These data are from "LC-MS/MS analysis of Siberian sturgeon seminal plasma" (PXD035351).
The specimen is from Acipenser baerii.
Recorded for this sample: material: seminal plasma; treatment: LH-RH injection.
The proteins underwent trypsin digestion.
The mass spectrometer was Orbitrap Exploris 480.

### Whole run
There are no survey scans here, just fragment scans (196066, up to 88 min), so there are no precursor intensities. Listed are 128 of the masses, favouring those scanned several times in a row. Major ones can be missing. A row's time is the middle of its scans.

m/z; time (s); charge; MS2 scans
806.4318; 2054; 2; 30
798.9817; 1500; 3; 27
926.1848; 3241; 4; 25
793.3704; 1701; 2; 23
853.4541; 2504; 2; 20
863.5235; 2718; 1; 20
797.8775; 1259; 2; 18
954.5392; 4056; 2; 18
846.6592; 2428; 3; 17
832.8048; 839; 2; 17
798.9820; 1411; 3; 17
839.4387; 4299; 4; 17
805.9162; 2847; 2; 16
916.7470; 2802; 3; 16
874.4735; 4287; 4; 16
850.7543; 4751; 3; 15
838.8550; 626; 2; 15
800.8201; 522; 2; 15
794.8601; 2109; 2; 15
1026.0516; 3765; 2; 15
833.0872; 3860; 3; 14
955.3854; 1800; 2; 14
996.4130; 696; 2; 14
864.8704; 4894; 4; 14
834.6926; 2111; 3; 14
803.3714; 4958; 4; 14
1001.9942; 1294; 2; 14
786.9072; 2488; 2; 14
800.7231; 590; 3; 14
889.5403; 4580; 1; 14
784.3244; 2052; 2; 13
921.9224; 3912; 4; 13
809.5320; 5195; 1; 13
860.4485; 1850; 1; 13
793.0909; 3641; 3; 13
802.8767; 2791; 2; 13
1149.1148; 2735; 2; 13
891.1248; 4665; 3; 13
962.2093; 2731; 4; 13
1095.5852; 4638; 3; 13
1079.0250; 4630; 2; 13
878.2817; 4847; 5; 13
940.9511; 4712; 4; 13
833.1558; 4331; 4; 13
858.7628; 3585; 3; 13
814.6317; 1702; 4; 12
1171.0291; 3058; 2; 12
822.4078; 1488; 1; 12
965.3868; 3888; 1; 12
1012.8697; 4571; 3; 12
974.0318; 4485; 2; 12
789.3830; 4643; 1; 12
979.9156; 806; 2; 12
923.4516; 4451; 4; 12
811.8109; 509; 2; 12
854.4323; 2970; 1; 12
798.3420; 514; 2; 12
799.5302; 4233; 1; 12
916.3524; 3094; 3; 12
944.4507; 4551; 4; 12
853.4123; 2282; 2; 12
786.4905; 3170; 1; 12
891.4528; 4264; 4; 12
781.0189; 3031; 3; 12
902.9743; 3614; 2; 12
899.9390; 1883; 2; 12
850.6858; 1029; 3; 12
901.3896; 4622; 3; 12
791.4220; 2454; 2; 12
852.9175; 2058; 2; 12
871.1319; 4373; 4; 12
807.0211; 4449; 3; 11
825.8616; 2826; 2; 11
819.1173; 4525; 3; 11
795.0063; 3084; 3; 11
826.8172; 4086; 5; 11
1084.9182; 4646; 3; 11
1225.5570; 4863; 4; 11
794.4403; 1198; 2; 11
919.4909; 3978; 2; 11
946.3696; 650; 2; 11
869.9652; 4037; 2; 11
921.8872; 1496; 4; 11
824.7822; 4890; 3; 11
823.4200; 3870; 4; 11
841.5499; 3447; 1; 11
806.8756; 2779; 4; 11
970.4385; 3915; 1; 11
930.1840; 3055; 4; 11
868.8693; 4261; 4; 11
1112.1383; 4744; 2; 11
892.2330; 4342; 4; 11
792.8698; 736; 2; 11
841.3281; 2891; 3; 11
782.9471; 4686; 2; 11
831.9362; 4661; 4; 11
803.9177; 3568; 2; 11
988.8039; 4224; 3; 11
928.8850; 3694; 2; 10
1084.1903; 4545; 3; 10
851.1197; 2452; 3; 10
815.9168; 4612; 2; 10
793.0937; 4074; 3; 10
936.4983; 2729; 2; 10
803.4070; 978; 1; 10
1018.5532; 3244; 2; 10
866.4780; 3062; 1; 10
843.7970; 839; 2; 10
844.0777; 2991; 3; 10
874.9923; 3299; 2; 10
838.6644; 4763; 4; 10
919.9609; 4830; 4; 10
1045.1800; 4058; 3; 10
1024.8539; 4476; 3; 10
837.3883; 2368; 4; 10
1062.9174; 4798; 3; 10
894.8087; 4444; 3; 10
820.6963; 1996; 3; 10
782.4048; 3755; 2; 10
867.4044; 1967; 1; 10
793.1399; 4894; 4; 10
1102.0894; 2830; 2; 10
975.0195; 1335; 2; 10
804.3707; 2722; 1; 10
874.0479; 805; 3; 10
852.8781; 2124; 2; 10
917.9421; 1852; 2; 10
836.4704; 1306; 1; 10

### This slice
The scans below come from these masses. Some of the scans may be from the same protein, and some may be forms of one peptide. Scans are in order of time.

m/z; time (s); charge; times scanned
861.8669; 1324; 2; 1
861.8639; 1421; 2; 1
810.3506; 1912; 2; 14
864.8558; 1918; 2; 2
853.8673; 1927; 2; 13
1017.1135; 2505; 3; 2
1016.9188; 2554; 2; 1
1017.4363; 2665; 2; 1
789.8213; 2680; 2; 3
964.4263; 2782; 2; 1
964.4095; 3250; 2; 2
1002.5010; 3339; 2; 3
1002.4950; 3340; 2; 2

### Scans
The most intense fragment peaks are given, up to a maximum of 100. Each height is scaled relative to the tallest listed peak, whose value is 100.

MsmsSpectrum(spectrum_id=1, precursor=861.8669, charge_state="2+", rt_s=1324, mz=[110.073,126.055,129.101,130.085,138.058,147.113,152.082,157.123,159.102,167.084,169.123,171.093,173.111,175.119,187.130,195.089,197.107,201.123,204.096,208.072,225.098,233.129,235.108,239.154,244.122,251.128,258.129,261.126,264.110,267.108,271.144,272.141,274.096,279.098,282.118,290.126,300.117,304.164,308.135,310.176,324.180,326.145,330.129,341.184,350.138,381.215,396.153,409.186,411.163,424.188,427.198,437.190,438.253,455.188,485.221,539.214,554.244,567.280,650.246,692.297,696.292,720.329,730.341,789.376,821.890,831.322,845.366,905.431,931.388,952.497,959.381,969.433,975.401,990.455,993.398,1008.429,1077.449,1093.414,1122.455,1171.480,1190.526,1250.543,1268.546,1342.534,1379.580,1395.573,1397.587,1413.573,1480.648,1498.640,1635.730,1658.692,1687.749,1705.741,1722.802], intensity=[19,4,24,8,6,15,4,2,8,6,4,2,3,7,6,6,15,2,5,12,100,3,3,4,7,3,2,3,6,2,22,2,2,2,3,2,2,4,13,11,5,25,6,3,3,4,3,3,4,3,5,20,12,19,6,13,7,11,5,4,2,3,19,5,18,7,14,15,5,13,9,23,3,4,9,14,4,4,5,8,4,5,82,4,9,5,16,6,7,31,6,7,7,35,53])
Fragment assignments: none
Plausible peptides: not identified

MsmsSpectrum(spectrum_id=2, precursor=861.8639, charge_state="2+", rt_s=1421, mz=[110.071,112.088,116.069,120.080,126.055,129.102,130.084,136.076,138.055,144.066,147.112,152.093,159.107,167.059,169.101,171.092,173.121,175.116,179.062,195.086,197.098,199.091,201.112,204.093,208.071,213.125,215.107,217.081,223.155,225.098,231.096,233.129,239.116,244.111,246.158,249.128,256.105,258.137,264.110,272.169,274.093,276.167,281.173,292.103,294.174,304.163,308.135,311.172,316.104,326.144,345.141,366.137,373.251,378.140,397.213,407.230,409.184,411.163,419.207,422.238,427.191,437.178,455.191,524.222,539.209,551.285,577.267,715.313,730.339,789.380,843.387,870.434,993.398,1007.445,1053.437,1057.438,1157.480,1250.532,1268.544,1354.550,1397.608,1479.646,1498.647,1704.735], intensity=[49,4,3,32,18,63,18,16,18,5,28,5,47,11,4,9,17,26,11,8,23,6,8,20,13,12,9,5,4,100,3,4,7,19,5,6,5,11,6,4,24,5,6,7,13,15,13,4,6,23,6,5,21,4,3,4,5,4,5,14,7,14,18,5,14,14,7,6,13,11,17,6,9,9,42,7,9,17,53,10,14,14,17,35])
Fragment assignments: none
Plausible peptides: none found

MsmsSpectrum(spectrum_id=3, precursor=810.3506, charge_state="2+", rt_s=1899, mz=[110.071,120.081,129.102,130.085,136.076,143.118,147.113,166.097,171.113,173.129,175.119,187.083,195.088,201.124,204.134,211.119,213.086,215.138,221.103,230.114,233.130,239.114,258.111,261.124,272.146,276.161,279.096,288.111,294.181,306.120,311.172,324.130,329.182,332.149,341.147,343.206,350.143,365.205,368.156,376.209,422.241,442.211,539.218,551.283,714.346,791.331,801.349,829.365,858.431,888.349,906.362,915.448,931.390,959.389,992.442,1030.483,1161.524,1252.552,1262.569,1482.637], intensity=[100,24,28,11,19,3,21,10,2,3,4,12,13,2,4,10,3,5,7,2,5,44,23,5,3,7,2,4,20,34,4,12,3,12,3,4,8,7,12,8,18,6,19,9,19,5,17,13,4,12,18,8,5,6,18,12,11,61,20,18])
Fragment assignments:
mz,ion
110.071,imm H
120.081,imm F
129.102,y1-H2O
130.085,y1-NH3
136.076,imm Y
147.113,y1
211.119,a2
221.103,b2-H2O
233.130,internal-PY-CO
239.114,b2
261.124,internal-PY
279.096,internal-YD
294.181,y2
350.143,b3-H2O
368.156,b3
422.241,y4
551.283,y5
714.346,y6
791.331,b6
801.349,precursor-H2O++
829.365,y7
888.349,b7-H2O
906.362,b7
992.442,y8
1252.552,y10
1482.637,y12
Plausible peptides:
- HTEPYYDYEGAFK (confident)
Protein: a variant or close relative of Transferrin-like domain-containing protein (EOD39_7237, A0A662YXR3, Acipenser ruthenus)

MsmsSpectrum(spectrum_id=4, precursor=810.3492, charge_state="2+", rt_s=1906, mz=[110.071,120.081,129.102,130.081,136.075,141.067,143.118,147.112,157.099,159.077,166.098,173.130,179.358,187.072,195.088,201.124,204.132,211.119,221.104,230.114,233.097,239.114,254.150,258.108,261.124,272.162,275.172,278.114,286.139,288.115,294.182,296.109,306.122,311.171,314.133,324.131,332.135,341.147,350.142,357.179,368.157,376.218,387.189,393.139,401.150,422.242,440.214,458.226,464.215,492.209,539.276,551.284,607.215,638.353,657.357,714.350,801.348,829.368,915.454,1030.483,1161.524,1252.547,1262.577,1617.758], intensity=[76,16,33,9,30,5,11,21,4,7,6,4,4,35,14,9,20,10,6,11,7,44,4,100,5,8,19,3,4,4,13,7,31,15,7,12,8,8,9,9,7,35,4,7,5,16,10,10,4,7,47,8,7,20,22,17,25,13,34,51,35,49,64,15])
Same precursor as scan 3 and at about the same time. The peaks in common include that scan's b3, y1, y2, y4, y5, y6, y7 and y10.
Fragment assignments:
mz,ion
110.071,imm H
120.081,imm F
129.102,y1-H2O
136.075,imm Y
147.112,y1
211.119,a2
221.104,b2-H2O
239.114,b2
258.108,internal-EGA
294.182,y2
350.142,b3-H2O
368.157,b3
422.242,y4
551.284,y5
714.350,y6
801.348,precursor-H2O++
829.368,y7
1252.547,y10
Plausible peptides:
- HTEPYYDYEGAFK (confident)
Protein: a variant or close relative of Transferrin-like domain-containing protein (EOD39_7237, A0A662YXR3, Acipenser ruthenus)

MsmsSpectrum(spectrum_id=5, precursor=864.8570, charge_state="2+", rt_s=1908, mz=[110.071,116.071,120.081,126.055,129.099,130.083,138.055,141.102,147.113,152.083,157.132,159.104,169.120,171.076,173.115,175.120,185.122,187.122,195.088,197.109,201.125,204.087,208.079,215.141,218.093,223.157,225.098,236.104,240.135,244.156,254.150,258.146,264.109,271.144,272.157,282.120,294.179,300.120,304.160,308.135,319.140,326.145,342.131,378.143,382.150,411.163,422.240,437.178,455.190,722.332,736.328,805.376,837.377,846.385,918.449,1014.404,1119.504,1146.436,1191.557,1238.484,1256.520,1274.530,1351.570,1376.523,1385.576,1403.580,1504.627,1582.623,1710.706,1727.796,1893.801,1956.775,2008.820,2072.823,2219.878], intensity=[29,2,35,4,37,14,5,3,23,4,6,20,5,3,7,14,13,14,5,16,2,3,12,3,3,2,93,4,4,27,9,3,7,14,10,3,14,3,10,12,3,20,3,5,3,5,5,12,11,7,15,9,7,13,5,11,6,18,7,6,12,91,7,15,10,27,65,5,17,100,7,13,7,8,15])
Compared with scan 3, the neutral mass is about 109.01 Da heavier. Shared peaks include scan 3's y1, y2 and y4.
Fragment assignments:
mz,ion
110.071,imm H
120.081,imm F
147.113,y1
225.098,b2
294.179,y2
308.135,b3-H2O
326.145,b3
422.240,y4
437.178,b4-H2O
455.190,b4
736.328,y6
1256.520,y10-H2O
1274.530,y10
1385.576,y11-H2O
1403.580,y11
1504.627,y12
1582.623,b13
Plausible peptides:
- SHTEPYYDYEGAFK + a sodium ion in place of a proton (+21.982 Da) (site open) (probable)
Protein: a variant or close relative of Transferrin-like domain-containing protein (EOD39_7237, A0A662YXR3, Acipenser ruthenus)

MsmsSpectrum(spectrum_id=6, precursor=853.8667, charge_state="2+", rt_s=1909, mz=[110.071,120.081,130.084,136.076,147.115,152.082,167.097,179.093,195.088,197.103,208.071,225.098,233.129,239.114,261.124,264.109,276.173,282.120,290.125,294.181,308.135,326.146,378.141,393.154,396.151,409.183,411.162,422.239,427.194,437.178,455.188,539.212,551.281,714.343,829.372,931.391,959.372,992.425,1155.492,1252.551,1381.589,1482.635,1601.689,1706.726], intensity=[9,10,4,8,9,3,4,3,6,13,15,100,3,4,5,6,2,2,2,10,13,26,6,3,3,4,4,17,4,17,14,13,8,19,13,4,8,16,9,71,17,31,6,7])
Compared with scan 5, the neutral mass is about 21.98 Da lighter. Shared peaks include scan 5's b2, b3, b4, y1, y2 and y4. Moved by the same mass: scan 5's y6 to 714.343, y10 to 1252.551, y11 to 1381.589, y12 to 1482.635.
Fragment assignments:
mz,ion
110.071,imm H
120.081,imm F
130.084,y1-NH3
136.076,imm Y
147.115,y1
197.103,a2
225.098,b2
233.129,internal-PY-CO
239.114,internal-HT
261.124,internal-PY
294.181,y2
308.135,b3-H2O
326.146,b3
422.239,y4
427.194,a4
437.178,b4-H2O
455.188,b4
539.212,internal-PYYD
551.281,y5
714.343,y6
829.372,y7
992.425,y8
1155.492,y9
1252.551,y10
1381.589,y11
1482.635,y12
1601.689,y13-H2O
1706.726,precursor
Plausible peptides:
- SHTEPYYDYEGAFK (confident)
Protein: a variant or close relative of Transferrin-like domain-containing protein (EOD39_7237, A0A662YXR3, Acipenser ruthenus)

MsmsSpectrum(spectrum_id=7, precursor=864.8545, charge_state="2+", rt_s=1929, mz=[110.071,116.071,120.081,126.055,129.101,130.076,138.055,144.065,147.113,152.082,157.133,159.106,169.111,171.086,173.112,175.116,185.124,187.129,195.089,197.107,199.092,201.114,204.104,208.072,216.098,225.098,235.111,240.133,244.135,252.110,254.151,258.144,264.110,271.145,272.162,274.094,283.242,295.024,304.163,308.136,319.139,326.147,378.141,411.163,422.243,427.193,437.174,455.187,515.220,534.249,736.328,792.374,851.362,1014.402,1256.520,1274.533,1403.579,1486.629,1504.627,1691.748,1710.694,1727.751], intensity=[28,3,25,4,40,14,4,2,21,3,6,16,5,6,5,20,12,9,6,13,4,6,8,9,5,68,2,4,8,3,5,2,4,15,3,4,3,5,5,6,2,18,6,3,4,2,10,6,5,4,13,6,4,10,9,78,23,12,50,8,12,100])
The same precursor as scan 5 and at about the same time. Recurring here: that scan's b3, b4, y1, y4, y6, y10, y11 and y12.
Fragment assignments:
mz,ion
110.071,imm H
120.081,imm F
129.101,y1-H2O
147.113,y1
225.098,b2
308.136,b3-H2O
326.147,b3
422.243,y4
427.193,a4
437.174,b4-H2O
455.187,b4
736.328,y6
851.362,y7
1256.520,y10-H2O
1274.533,y10
1403.579,y11
1486.629,y12-H2O
1504.627,y12
Plausible peptides:
- SHTEPYYDYEGAFK and a sodium ion in place of a proton (+21.982 Da), position not fixed by the fragments (probable)
Protein: a variant or close relative of Transferrin-like domain-containing protein (EOD39_7237, A0A662YXR3, Acipenser ruthenus)

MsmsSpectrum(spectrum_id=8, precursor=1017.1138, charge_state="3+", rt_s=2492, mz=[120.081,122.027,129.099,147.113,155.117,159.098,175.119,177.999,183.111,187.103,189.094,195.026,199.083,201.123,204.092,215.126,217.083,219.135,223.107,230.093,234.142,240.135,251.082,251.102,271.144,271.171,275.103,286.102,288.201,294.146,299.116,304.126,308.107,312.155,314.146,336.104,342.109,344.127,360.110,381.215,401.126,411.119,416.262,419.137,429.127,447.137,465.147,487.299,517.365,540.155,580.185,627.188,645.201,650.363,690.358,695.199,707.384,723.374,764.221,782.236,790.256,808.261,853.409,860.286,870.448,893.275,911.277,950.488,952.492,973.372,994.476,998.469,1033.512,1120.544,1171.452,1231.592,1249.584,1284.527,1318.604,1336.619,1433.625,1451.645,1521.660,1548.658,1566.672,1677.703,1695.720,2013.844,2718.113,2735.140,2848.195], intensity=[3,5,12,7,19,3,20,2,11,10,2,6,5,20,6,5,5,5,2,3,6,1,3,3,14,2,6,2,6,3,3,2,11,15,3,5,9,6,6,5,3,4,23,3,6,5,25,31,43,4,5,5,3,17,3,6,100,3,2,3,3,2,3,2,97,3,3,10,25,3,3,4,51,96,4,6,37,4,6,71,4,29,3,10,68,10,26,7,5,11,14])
Fragment assignments:
mz,ion
120.081,b2-NH3++
175.119,y1
183.111,internal-SI-H2O
201.123,internal-SI
217.083,internal-ES
223.107,internal-SY-CO
251.102,internal-SY
288.201,y2
416.262,y4
487.299,y5
650.363,y6
690.358,y7-NH3
707.384,y7
870.448,y8
1033.512,y9
1120.544,y10
1249.584,y11
1521.660,b14
Plausible peptides:
- RVSIGGDDSKC[Methylthio]LEN[Deamidated]DYESYYGYAGALR at M+1 (probable)
Protein: a variant or close relative of Transferrin-like domain-containing protein (EOD39_7237, A0A662YXR3, Acipenser ruthenus)

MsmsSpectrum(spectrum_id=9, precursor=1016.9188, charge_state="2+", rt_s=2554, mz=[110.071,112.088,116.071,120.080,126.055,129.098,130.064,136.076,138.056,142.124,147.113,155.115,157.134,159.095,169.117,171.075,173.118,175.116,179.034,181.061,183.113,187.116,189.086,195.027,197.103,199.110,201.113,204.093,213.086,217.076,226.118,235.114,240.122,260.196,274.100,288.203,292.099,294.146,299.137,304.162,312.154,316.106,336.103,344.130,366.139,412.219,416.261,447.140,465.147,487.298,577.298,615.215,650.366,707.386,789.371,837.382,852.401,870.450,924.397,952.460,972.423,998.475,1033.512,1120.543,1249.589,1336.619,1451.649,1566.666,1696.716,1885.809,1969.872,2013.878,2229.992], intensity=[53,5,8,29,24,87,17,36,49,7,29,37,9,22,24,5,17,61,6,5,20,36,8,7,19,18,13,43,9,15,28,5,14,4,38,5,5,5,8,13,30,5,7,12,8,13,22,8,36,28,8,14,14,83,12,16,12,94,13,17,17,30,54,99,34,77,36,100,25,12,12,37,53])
Fragment assignments:
mz,ion
112.088,imm R-NH3
136.076,imm Y
175.116,y1
288.203,y2
416.261,y4
487.298,y5
650.366,y6
707.386,y7
870.450,y8
1033.512,y9
1120.543,y10
1249.589,y11
Plausible peptides:
- C[Methylthio]LENDYESYYGYAGALR (confident)
Protein: a variant or close relative of Transferrin-like domain-containing protein (EOD39_7237, A0A662YXR3, Acipenser ruthenus)

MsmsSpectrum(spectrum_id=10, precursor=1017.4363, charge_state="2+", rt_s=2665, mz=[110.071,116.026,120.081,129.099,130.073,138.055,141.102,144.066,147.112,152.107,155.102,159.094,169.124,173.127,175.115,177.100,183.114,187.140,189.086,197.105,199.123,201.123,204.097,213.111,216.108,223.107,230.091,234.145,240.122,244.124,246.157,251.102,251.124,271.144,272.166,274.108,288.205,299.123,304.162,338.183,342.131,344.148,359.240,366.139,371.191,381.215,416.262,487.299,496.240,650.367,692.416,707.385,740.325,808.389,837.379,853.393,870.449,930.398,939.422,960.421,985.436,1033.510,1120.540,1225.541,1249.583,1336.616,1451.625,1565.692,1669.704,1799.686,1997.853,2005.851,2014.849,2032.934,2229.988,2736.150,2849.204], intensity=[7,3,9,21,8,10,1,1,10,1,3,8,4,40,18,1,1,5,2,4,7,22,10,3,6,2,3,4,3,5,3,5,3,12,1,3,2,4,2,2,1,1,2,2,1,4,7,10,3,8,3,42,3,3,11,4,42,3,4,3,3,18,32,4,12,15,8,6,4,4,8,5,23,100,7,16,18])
Fragment assignments:
mz,ion
288.205,y2
359.240,y3
416.262,y4
487.299,y5
650.367,y6
707.385,y7
870.449,y8
1033.510,y9
1120.540,y10
1249.583,y11
Plausible peptides:
- C[Methylthio]LENDYESYYGYAGALR at M+1 (probable)
- C[Methylthio]LEN[Deamidated]DYESYYGYAGALR (unlikely)
The 1 Da shift has two readings: isotope or deamidation.
Protein: a variant or close relative of Transferrin-like domain-containing protein (EOD39_7237, A0A662YXR3, Acipenser ruthenus)

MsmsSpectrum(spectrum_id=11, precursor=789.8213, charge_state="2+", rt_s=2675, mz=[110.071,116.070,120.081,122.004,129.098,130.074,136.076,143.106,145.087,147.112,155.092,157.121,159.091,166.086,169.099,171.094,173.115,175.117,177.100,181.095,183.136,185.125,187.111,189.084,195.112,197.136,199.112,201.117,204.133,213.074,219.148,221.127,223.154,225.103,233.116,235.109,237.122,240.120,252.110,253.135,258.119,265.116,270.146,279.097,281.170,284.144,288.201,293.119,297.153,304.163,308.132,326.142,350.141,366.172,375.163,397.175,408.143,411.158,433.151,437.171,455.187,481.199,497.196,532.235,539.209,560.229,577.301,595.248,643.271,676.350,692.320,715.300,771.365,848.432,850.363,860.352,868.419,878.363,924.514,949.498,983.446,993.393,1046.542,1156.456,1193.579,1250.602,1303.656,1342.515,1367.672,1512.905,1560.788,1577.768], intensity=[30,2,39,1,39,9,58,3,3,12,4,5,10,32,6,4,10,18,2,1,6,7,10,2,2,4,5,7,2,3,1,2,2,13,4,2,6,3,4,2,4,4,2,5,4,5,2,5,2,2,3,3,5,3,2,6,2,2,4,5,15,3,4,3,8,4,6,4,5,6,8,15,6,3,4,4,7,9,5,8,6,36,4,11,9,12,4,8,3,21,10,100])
Against scan 6, the neutral mass is about 128.09 Da lighter. Recurring here: scan 6's b3 and b4. Moved by the same mass: scan 6's y2 to 166.086 (y1 here).
Fragment assignments:
mz,ion
110.071,imm H
120.081,imm F
136.076,imm Y
166.086,y1
237.122,y2
308.132,b3-H2O
326.142,b3
437.171,b4-H2O
455.187,b4
497.196,b8++
539.209,internal-PYYD
715.300,b6
850.363,a7
860.352,b7-H2O
878.363,b7
993.393,b8
1156.456,b9
1342.515,b11
Plausible peptides:
- SHTEPYYDYEGAF (confident)
Protein: a variant or close relative of Transferrin-like domain-containing protein (EOD39_7237, A0A662YXR3, Acipenser ruthenus)

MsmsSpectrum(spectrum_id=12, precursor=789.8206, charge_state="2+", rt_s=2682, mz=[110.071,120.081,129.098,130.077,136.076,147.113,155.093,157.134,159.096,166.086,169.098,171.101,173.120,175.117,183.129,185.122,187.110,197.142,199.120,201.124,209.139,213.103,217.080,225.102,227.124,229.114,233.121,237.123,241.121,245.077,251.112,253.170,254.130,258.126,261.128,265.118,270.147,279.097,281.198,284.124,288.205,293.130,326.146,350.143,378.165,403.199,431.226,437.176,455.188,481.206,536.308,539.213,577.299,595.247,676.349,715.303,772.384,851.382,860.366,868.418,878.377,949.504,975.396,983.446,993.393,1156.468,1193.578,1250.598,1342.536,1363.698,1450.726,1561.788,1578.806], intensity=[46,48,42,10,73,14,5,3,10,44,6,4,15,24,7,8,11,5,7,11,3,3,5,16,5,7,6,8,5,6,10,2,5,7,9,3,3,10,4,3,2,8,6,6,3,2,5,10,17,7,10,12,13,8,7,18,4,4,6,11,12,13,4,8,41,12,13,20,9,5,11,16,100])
Same precursor as scan 11 and at about the same time. Recurring here: that scan's b4, b6, b7, b8, b9, b11, y1 and y2.
Fragment assignments:
mz,ion
110.071,imm H
120.081,imm F
136.076,imm Y
166.086,y1
225.102,b2
237.123,y2
326.146,b3
437.176,b4-H2O
455.188,b4
539.213,internal-PYYD
715.303,b6
860.366,b7-H2O
878.377,b7
993.393,b8
1156.468,b9
1342.536,b11
Plausible peptides:
- SHTEPYYDYEGAF (confident)
Protein: a variant or close relative of Transferrin-like domain-containing protein (EOD39_7237, A0A662YXR3, Acipenser ruthenus)

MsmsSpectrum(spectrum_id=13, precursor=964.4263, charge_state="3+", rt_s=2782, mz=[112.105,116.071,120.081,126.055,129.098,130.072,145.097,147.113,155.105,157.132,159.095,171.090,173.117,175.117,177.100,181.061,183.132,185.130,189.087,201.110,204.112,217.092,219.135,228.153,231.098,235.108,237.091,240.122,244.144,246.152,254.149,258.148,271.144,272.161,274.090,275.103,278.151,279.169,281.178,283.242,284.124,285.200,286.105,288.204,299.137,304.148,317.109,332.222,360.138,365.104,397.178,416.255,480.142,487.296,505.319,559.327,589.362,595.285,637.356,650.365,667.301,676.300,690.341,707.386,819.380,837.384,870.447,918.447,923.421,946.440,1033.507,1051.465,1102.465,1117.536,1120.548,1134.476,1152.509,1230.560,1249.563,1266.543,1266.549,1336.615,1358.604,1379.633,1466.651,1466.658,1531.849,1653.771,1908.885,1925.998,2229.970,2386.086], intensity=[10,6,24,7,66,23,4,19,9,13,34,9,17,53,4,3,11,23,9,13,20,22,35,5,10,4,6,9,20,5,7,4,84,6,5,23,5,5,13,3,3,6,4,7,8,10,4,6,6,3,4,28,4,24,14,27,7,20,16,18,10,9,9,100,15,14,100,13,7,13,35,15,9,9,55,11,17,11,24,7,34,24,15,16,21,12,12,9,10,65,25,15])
Against scan 9, this peptide measures about 858.43 Da heavier. Shared peaks include scan 9's y4, y5, y6, y7, y8, y9, y10 and y11.
Fragment assignments:
mz,ion
175.117,y1
288.204,y2
416.255,y4
487.296,y5
650.365,y6
707.386,y7
870.447,y8
1033.507,y9
1120.548,y10
1249.563,y11
2229.970,y19-H2O
Plausible peptides:
- VSIGGDDSKC[Methylthio]LENDYESYYGYAGALR (probable)
Protein: a variant or close relative of Transferrin-like domain-containing protein (EOD39_7237, A0A662YXR3, Acipenser ruthenus)

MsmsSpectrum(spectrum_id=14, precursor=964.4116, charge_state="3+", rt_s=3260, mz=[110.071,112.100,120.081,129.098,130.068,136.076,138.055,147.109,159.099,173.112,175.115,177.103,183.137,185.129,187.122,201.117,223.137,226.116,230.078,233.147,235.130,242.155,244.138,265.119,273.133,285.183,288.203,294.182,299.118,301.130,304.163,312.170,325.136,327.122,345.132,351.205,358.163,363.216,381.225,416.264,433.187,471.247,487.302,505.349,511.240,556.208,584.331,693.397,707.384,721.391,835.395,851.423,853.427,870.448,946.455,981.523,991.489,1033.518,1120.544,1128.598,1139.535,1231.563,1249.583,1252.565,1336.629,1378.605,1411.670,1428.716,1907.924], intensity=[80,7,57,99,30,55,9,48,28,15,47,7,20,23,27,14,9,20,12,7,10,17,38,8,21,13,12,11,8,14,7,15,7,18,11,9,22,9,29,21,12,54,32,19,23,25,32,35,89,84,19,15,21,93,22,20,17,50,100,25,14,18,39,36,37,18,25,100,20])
Same precursor as scan 13, but 8 min later. The peaks in common include scan 13's y2, y4, y5, y7, y8, y9, y10 and y11.
Fragment assignments:
mz,ion
136.076,imm Y
230.078,internal-GGD
288.203,y2
416.264,y4
487.302,y5
707.384,y7
853.427,y8-NH3
870.448,y8
1033.518,y9
1120.544,y10
1231.563,y11-H2O
1249.583,y11
Plausible peptides:
- VSIGGDDSKC[Methylthio]LENDYESYYGYAGALR (probable)
Protein: a variant or close relative of Transferrin-like domain-containing protein (EOD39_7237, A0A662YXR3, Acipenser ruthenus)

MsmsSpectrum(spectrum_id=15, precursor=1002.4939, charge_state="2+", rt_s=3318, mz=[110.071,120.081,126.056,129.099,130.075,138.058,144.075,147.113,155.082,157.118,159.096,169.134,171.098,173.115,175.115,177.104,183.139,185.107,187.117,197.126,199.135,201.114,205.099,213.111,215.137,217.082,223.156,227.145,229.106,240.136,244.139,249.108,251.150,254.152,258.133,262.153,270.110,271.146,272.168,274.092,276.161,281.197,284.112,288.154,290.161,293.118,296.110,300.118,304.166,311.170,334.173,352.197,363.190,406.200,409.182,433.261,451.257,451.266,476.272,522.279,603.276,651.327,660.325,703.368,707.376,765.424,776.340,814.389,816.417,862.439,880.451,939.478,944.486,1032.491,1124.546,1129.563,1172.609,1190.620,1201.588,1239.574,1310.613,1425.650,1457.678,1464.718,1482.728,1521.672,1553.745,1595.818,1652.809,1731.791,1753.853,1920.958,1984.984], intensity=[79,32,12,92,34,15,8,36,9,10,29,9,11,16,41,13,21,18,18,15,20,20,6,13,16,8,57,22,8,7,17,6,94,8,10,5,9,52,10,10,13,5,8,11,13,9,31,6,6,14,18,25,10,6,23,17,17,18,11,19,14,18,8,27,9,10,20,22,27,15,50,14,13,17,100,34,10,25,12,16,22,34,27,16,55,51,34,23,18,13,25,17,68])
Fragment assignments:
mz,ion
110.071,imm H
147.113,y1
223.156,a2
251.150,b2
296.110,y2
311.170,internal-PNV
352.197,b3
406.200,internal-YEL
433.261,b4-H2O
451.266,b4
522.279,y4
603.276,internal-PNVYE
651.327,y5
765.424,b7
814.389,y6
862.439,b8-H2O
880.451,b8
1124.546,y9
1172.609,b11-H2O
1190.620,b11
1239.574,y10
1310.613,y11
1425.650,y12
1464.718,b13-H2O
1482.728,b13
1553.745,y13
1595.818,b14
1652.809,y14
1753.853,y15
Plausible peptides:
- HLTVKDADPNVYELLC[Methylthio]K (confident)
Protein: a variant or close relative of Transferrin-like domain-containing protein (EOD39_7237, A0A662YXR3, Acipenser ruthenus)

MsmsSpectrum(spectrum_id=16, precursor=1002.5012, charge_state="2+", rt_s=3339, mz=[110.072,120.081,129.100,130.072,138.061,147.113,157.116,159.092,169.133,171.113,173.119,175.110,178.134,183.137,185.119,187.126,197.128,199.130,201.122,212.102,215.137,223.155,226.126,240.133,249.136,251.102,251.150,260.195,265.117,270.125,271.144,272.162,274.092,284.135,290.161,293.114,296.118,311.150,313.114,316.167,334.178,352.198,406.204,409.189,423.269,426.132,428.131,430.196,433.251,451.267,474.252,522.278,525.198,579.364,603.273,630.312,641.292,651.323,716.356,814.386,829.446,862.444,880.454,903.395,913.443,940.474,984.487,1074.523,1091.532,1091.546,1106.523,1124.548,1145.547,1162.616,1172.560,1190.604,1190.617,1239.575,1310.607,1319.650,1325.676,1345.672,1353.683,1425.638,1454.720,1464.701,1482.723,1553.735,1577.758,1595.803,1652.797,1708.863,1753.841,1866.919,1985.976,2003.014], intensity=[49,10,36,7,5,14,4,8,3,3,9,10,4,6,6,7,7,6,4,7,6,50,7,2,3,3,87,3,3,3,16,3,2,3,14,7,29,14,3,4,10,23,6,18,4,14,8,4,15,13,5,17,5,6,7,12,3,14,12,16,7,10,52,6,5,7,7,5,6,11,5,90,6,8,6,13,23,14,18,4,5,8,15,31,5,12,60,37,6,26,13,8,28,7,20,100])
Same precursor as scan 15 and at about the same time. The peaks in common include scan 15's y6, y9, y10, y11, y12, y13, y14 and y15.
Fragment assignments:
mz,ion
110.072,imm H
147.113,y1
197.128,internal-LT-H2O
201.122,internal-TV
212.102,internal-PN
215.137,internal-LT
223.155,a2
251.150,b2
265.117,internal-YE-CO
293.114,internal-YE
352.198,b3
409.189,y3
423.269,a4
430.196,internal-KDAD
433.251,b4-H2O
451.267,b4
522.278,y4
579.364,b5
603.273,internal-PNVYE
651.323,y5
716.356,internal-PNVYEL
814.386,y6
862.444,b8-H2O
880.454,b8
913.443,y7
1074.523,b10-NH3
1091.546,b10
1106.523,y9-H2O
1124.548,y9
1162.616,a11
1190.617,b11
1239.575,y10
1310.607,y11
1325.676,a12
1353.683,b12
1425.638,y12
1454.720,a13
1464.701,b13-H2O
1482.723,b13
1553.735,y13
1595.803,b14
1652.797,y14
1753.841,y15
1866.919,y16
Plausible peptides:
- HLTVKDADPNVYELLC[Methylthio]K (confident)
Protein: a variant or close relative of Transferrin-like domain-containing protein (EOD39_7237, A0A662YXR3, Acipenser ruthenus)

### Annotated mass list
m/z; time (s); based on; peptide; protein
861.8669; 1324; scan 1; not assigned; -
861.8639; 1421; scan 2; not assigned; -
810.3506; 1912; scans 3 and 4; HTEPYYDYEGAFK; a variant or close relative of Transferrin-like domain-containing protein (A0A662YXR3)
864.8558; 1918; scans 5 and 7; SHTEPYYDYEGAFK, carrying a sodium ion in place of a proton (+21.982 Da) at an undetermined site; a variant or close relative of Transferrin-like domain-containing protein (A0A662YXR3)
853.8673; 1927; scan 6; SHTEPYYDYEGAFK; a variant or close relative of Transferrin-like domain-containing protein (A0A662YXR3)
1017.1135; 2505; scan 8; RVSIGGDDSKC[Methylthio]LEN[Deamidated]DYESYYGYAGALR at M+1; a variant or close relative of Transferrin-like domain-containing protein (A0A662YXR3)
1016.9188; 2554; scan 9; C[Methylthio]LENDYESYYGYAGALR; a variant or close relative of Transferrin-like domain-containing protein (A0A662YXR3)
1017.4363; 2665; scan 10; C[Methylthio]LENDYESYYGYAGALR at M+1; a variant or close relative of Transferrin-like domain-containing protein (A0A662YXR3)
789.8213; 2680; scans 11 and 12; SHTEPYYDYEGAF; a variant or close relative of Transferrin-like domain-containing protein (A0A662YXR3)
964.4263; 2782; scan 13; VSIGGDDSKC[Methylthio]LENDYESYYGYAGALR; a variant or close relative of Transferrin-like domain-containing protein (A0A662YXR3)
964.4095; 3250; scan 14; VSIGGDDSKC[Methylthio]LENDYESYYGYAGALR; a variant or close relative of Transferrin-like domain-containing protein (A0A662YXR3)
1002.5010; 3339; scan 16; HLTVKDADPNVYELLC[Methylthio]K; a variant or close relative of Transferrin-like domain-containing protein (A0A662YXR3)
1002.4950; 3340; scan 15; HLTVKDADPNVYELLC[Methylthio]K; a variant or close relative of Transferrin-like domain-containing protein (A0A662YXR3)

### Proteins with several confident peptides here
- Scans 3, 4, 5, 6, 7, 8, 9, 10, 11, 12, 13, 14, 15 and 16: 7 peptides of Transferrin-like domain-containing protein (EOD39_7237, A0A662YXR3, Acipenser ruthenus) or of its close relatives.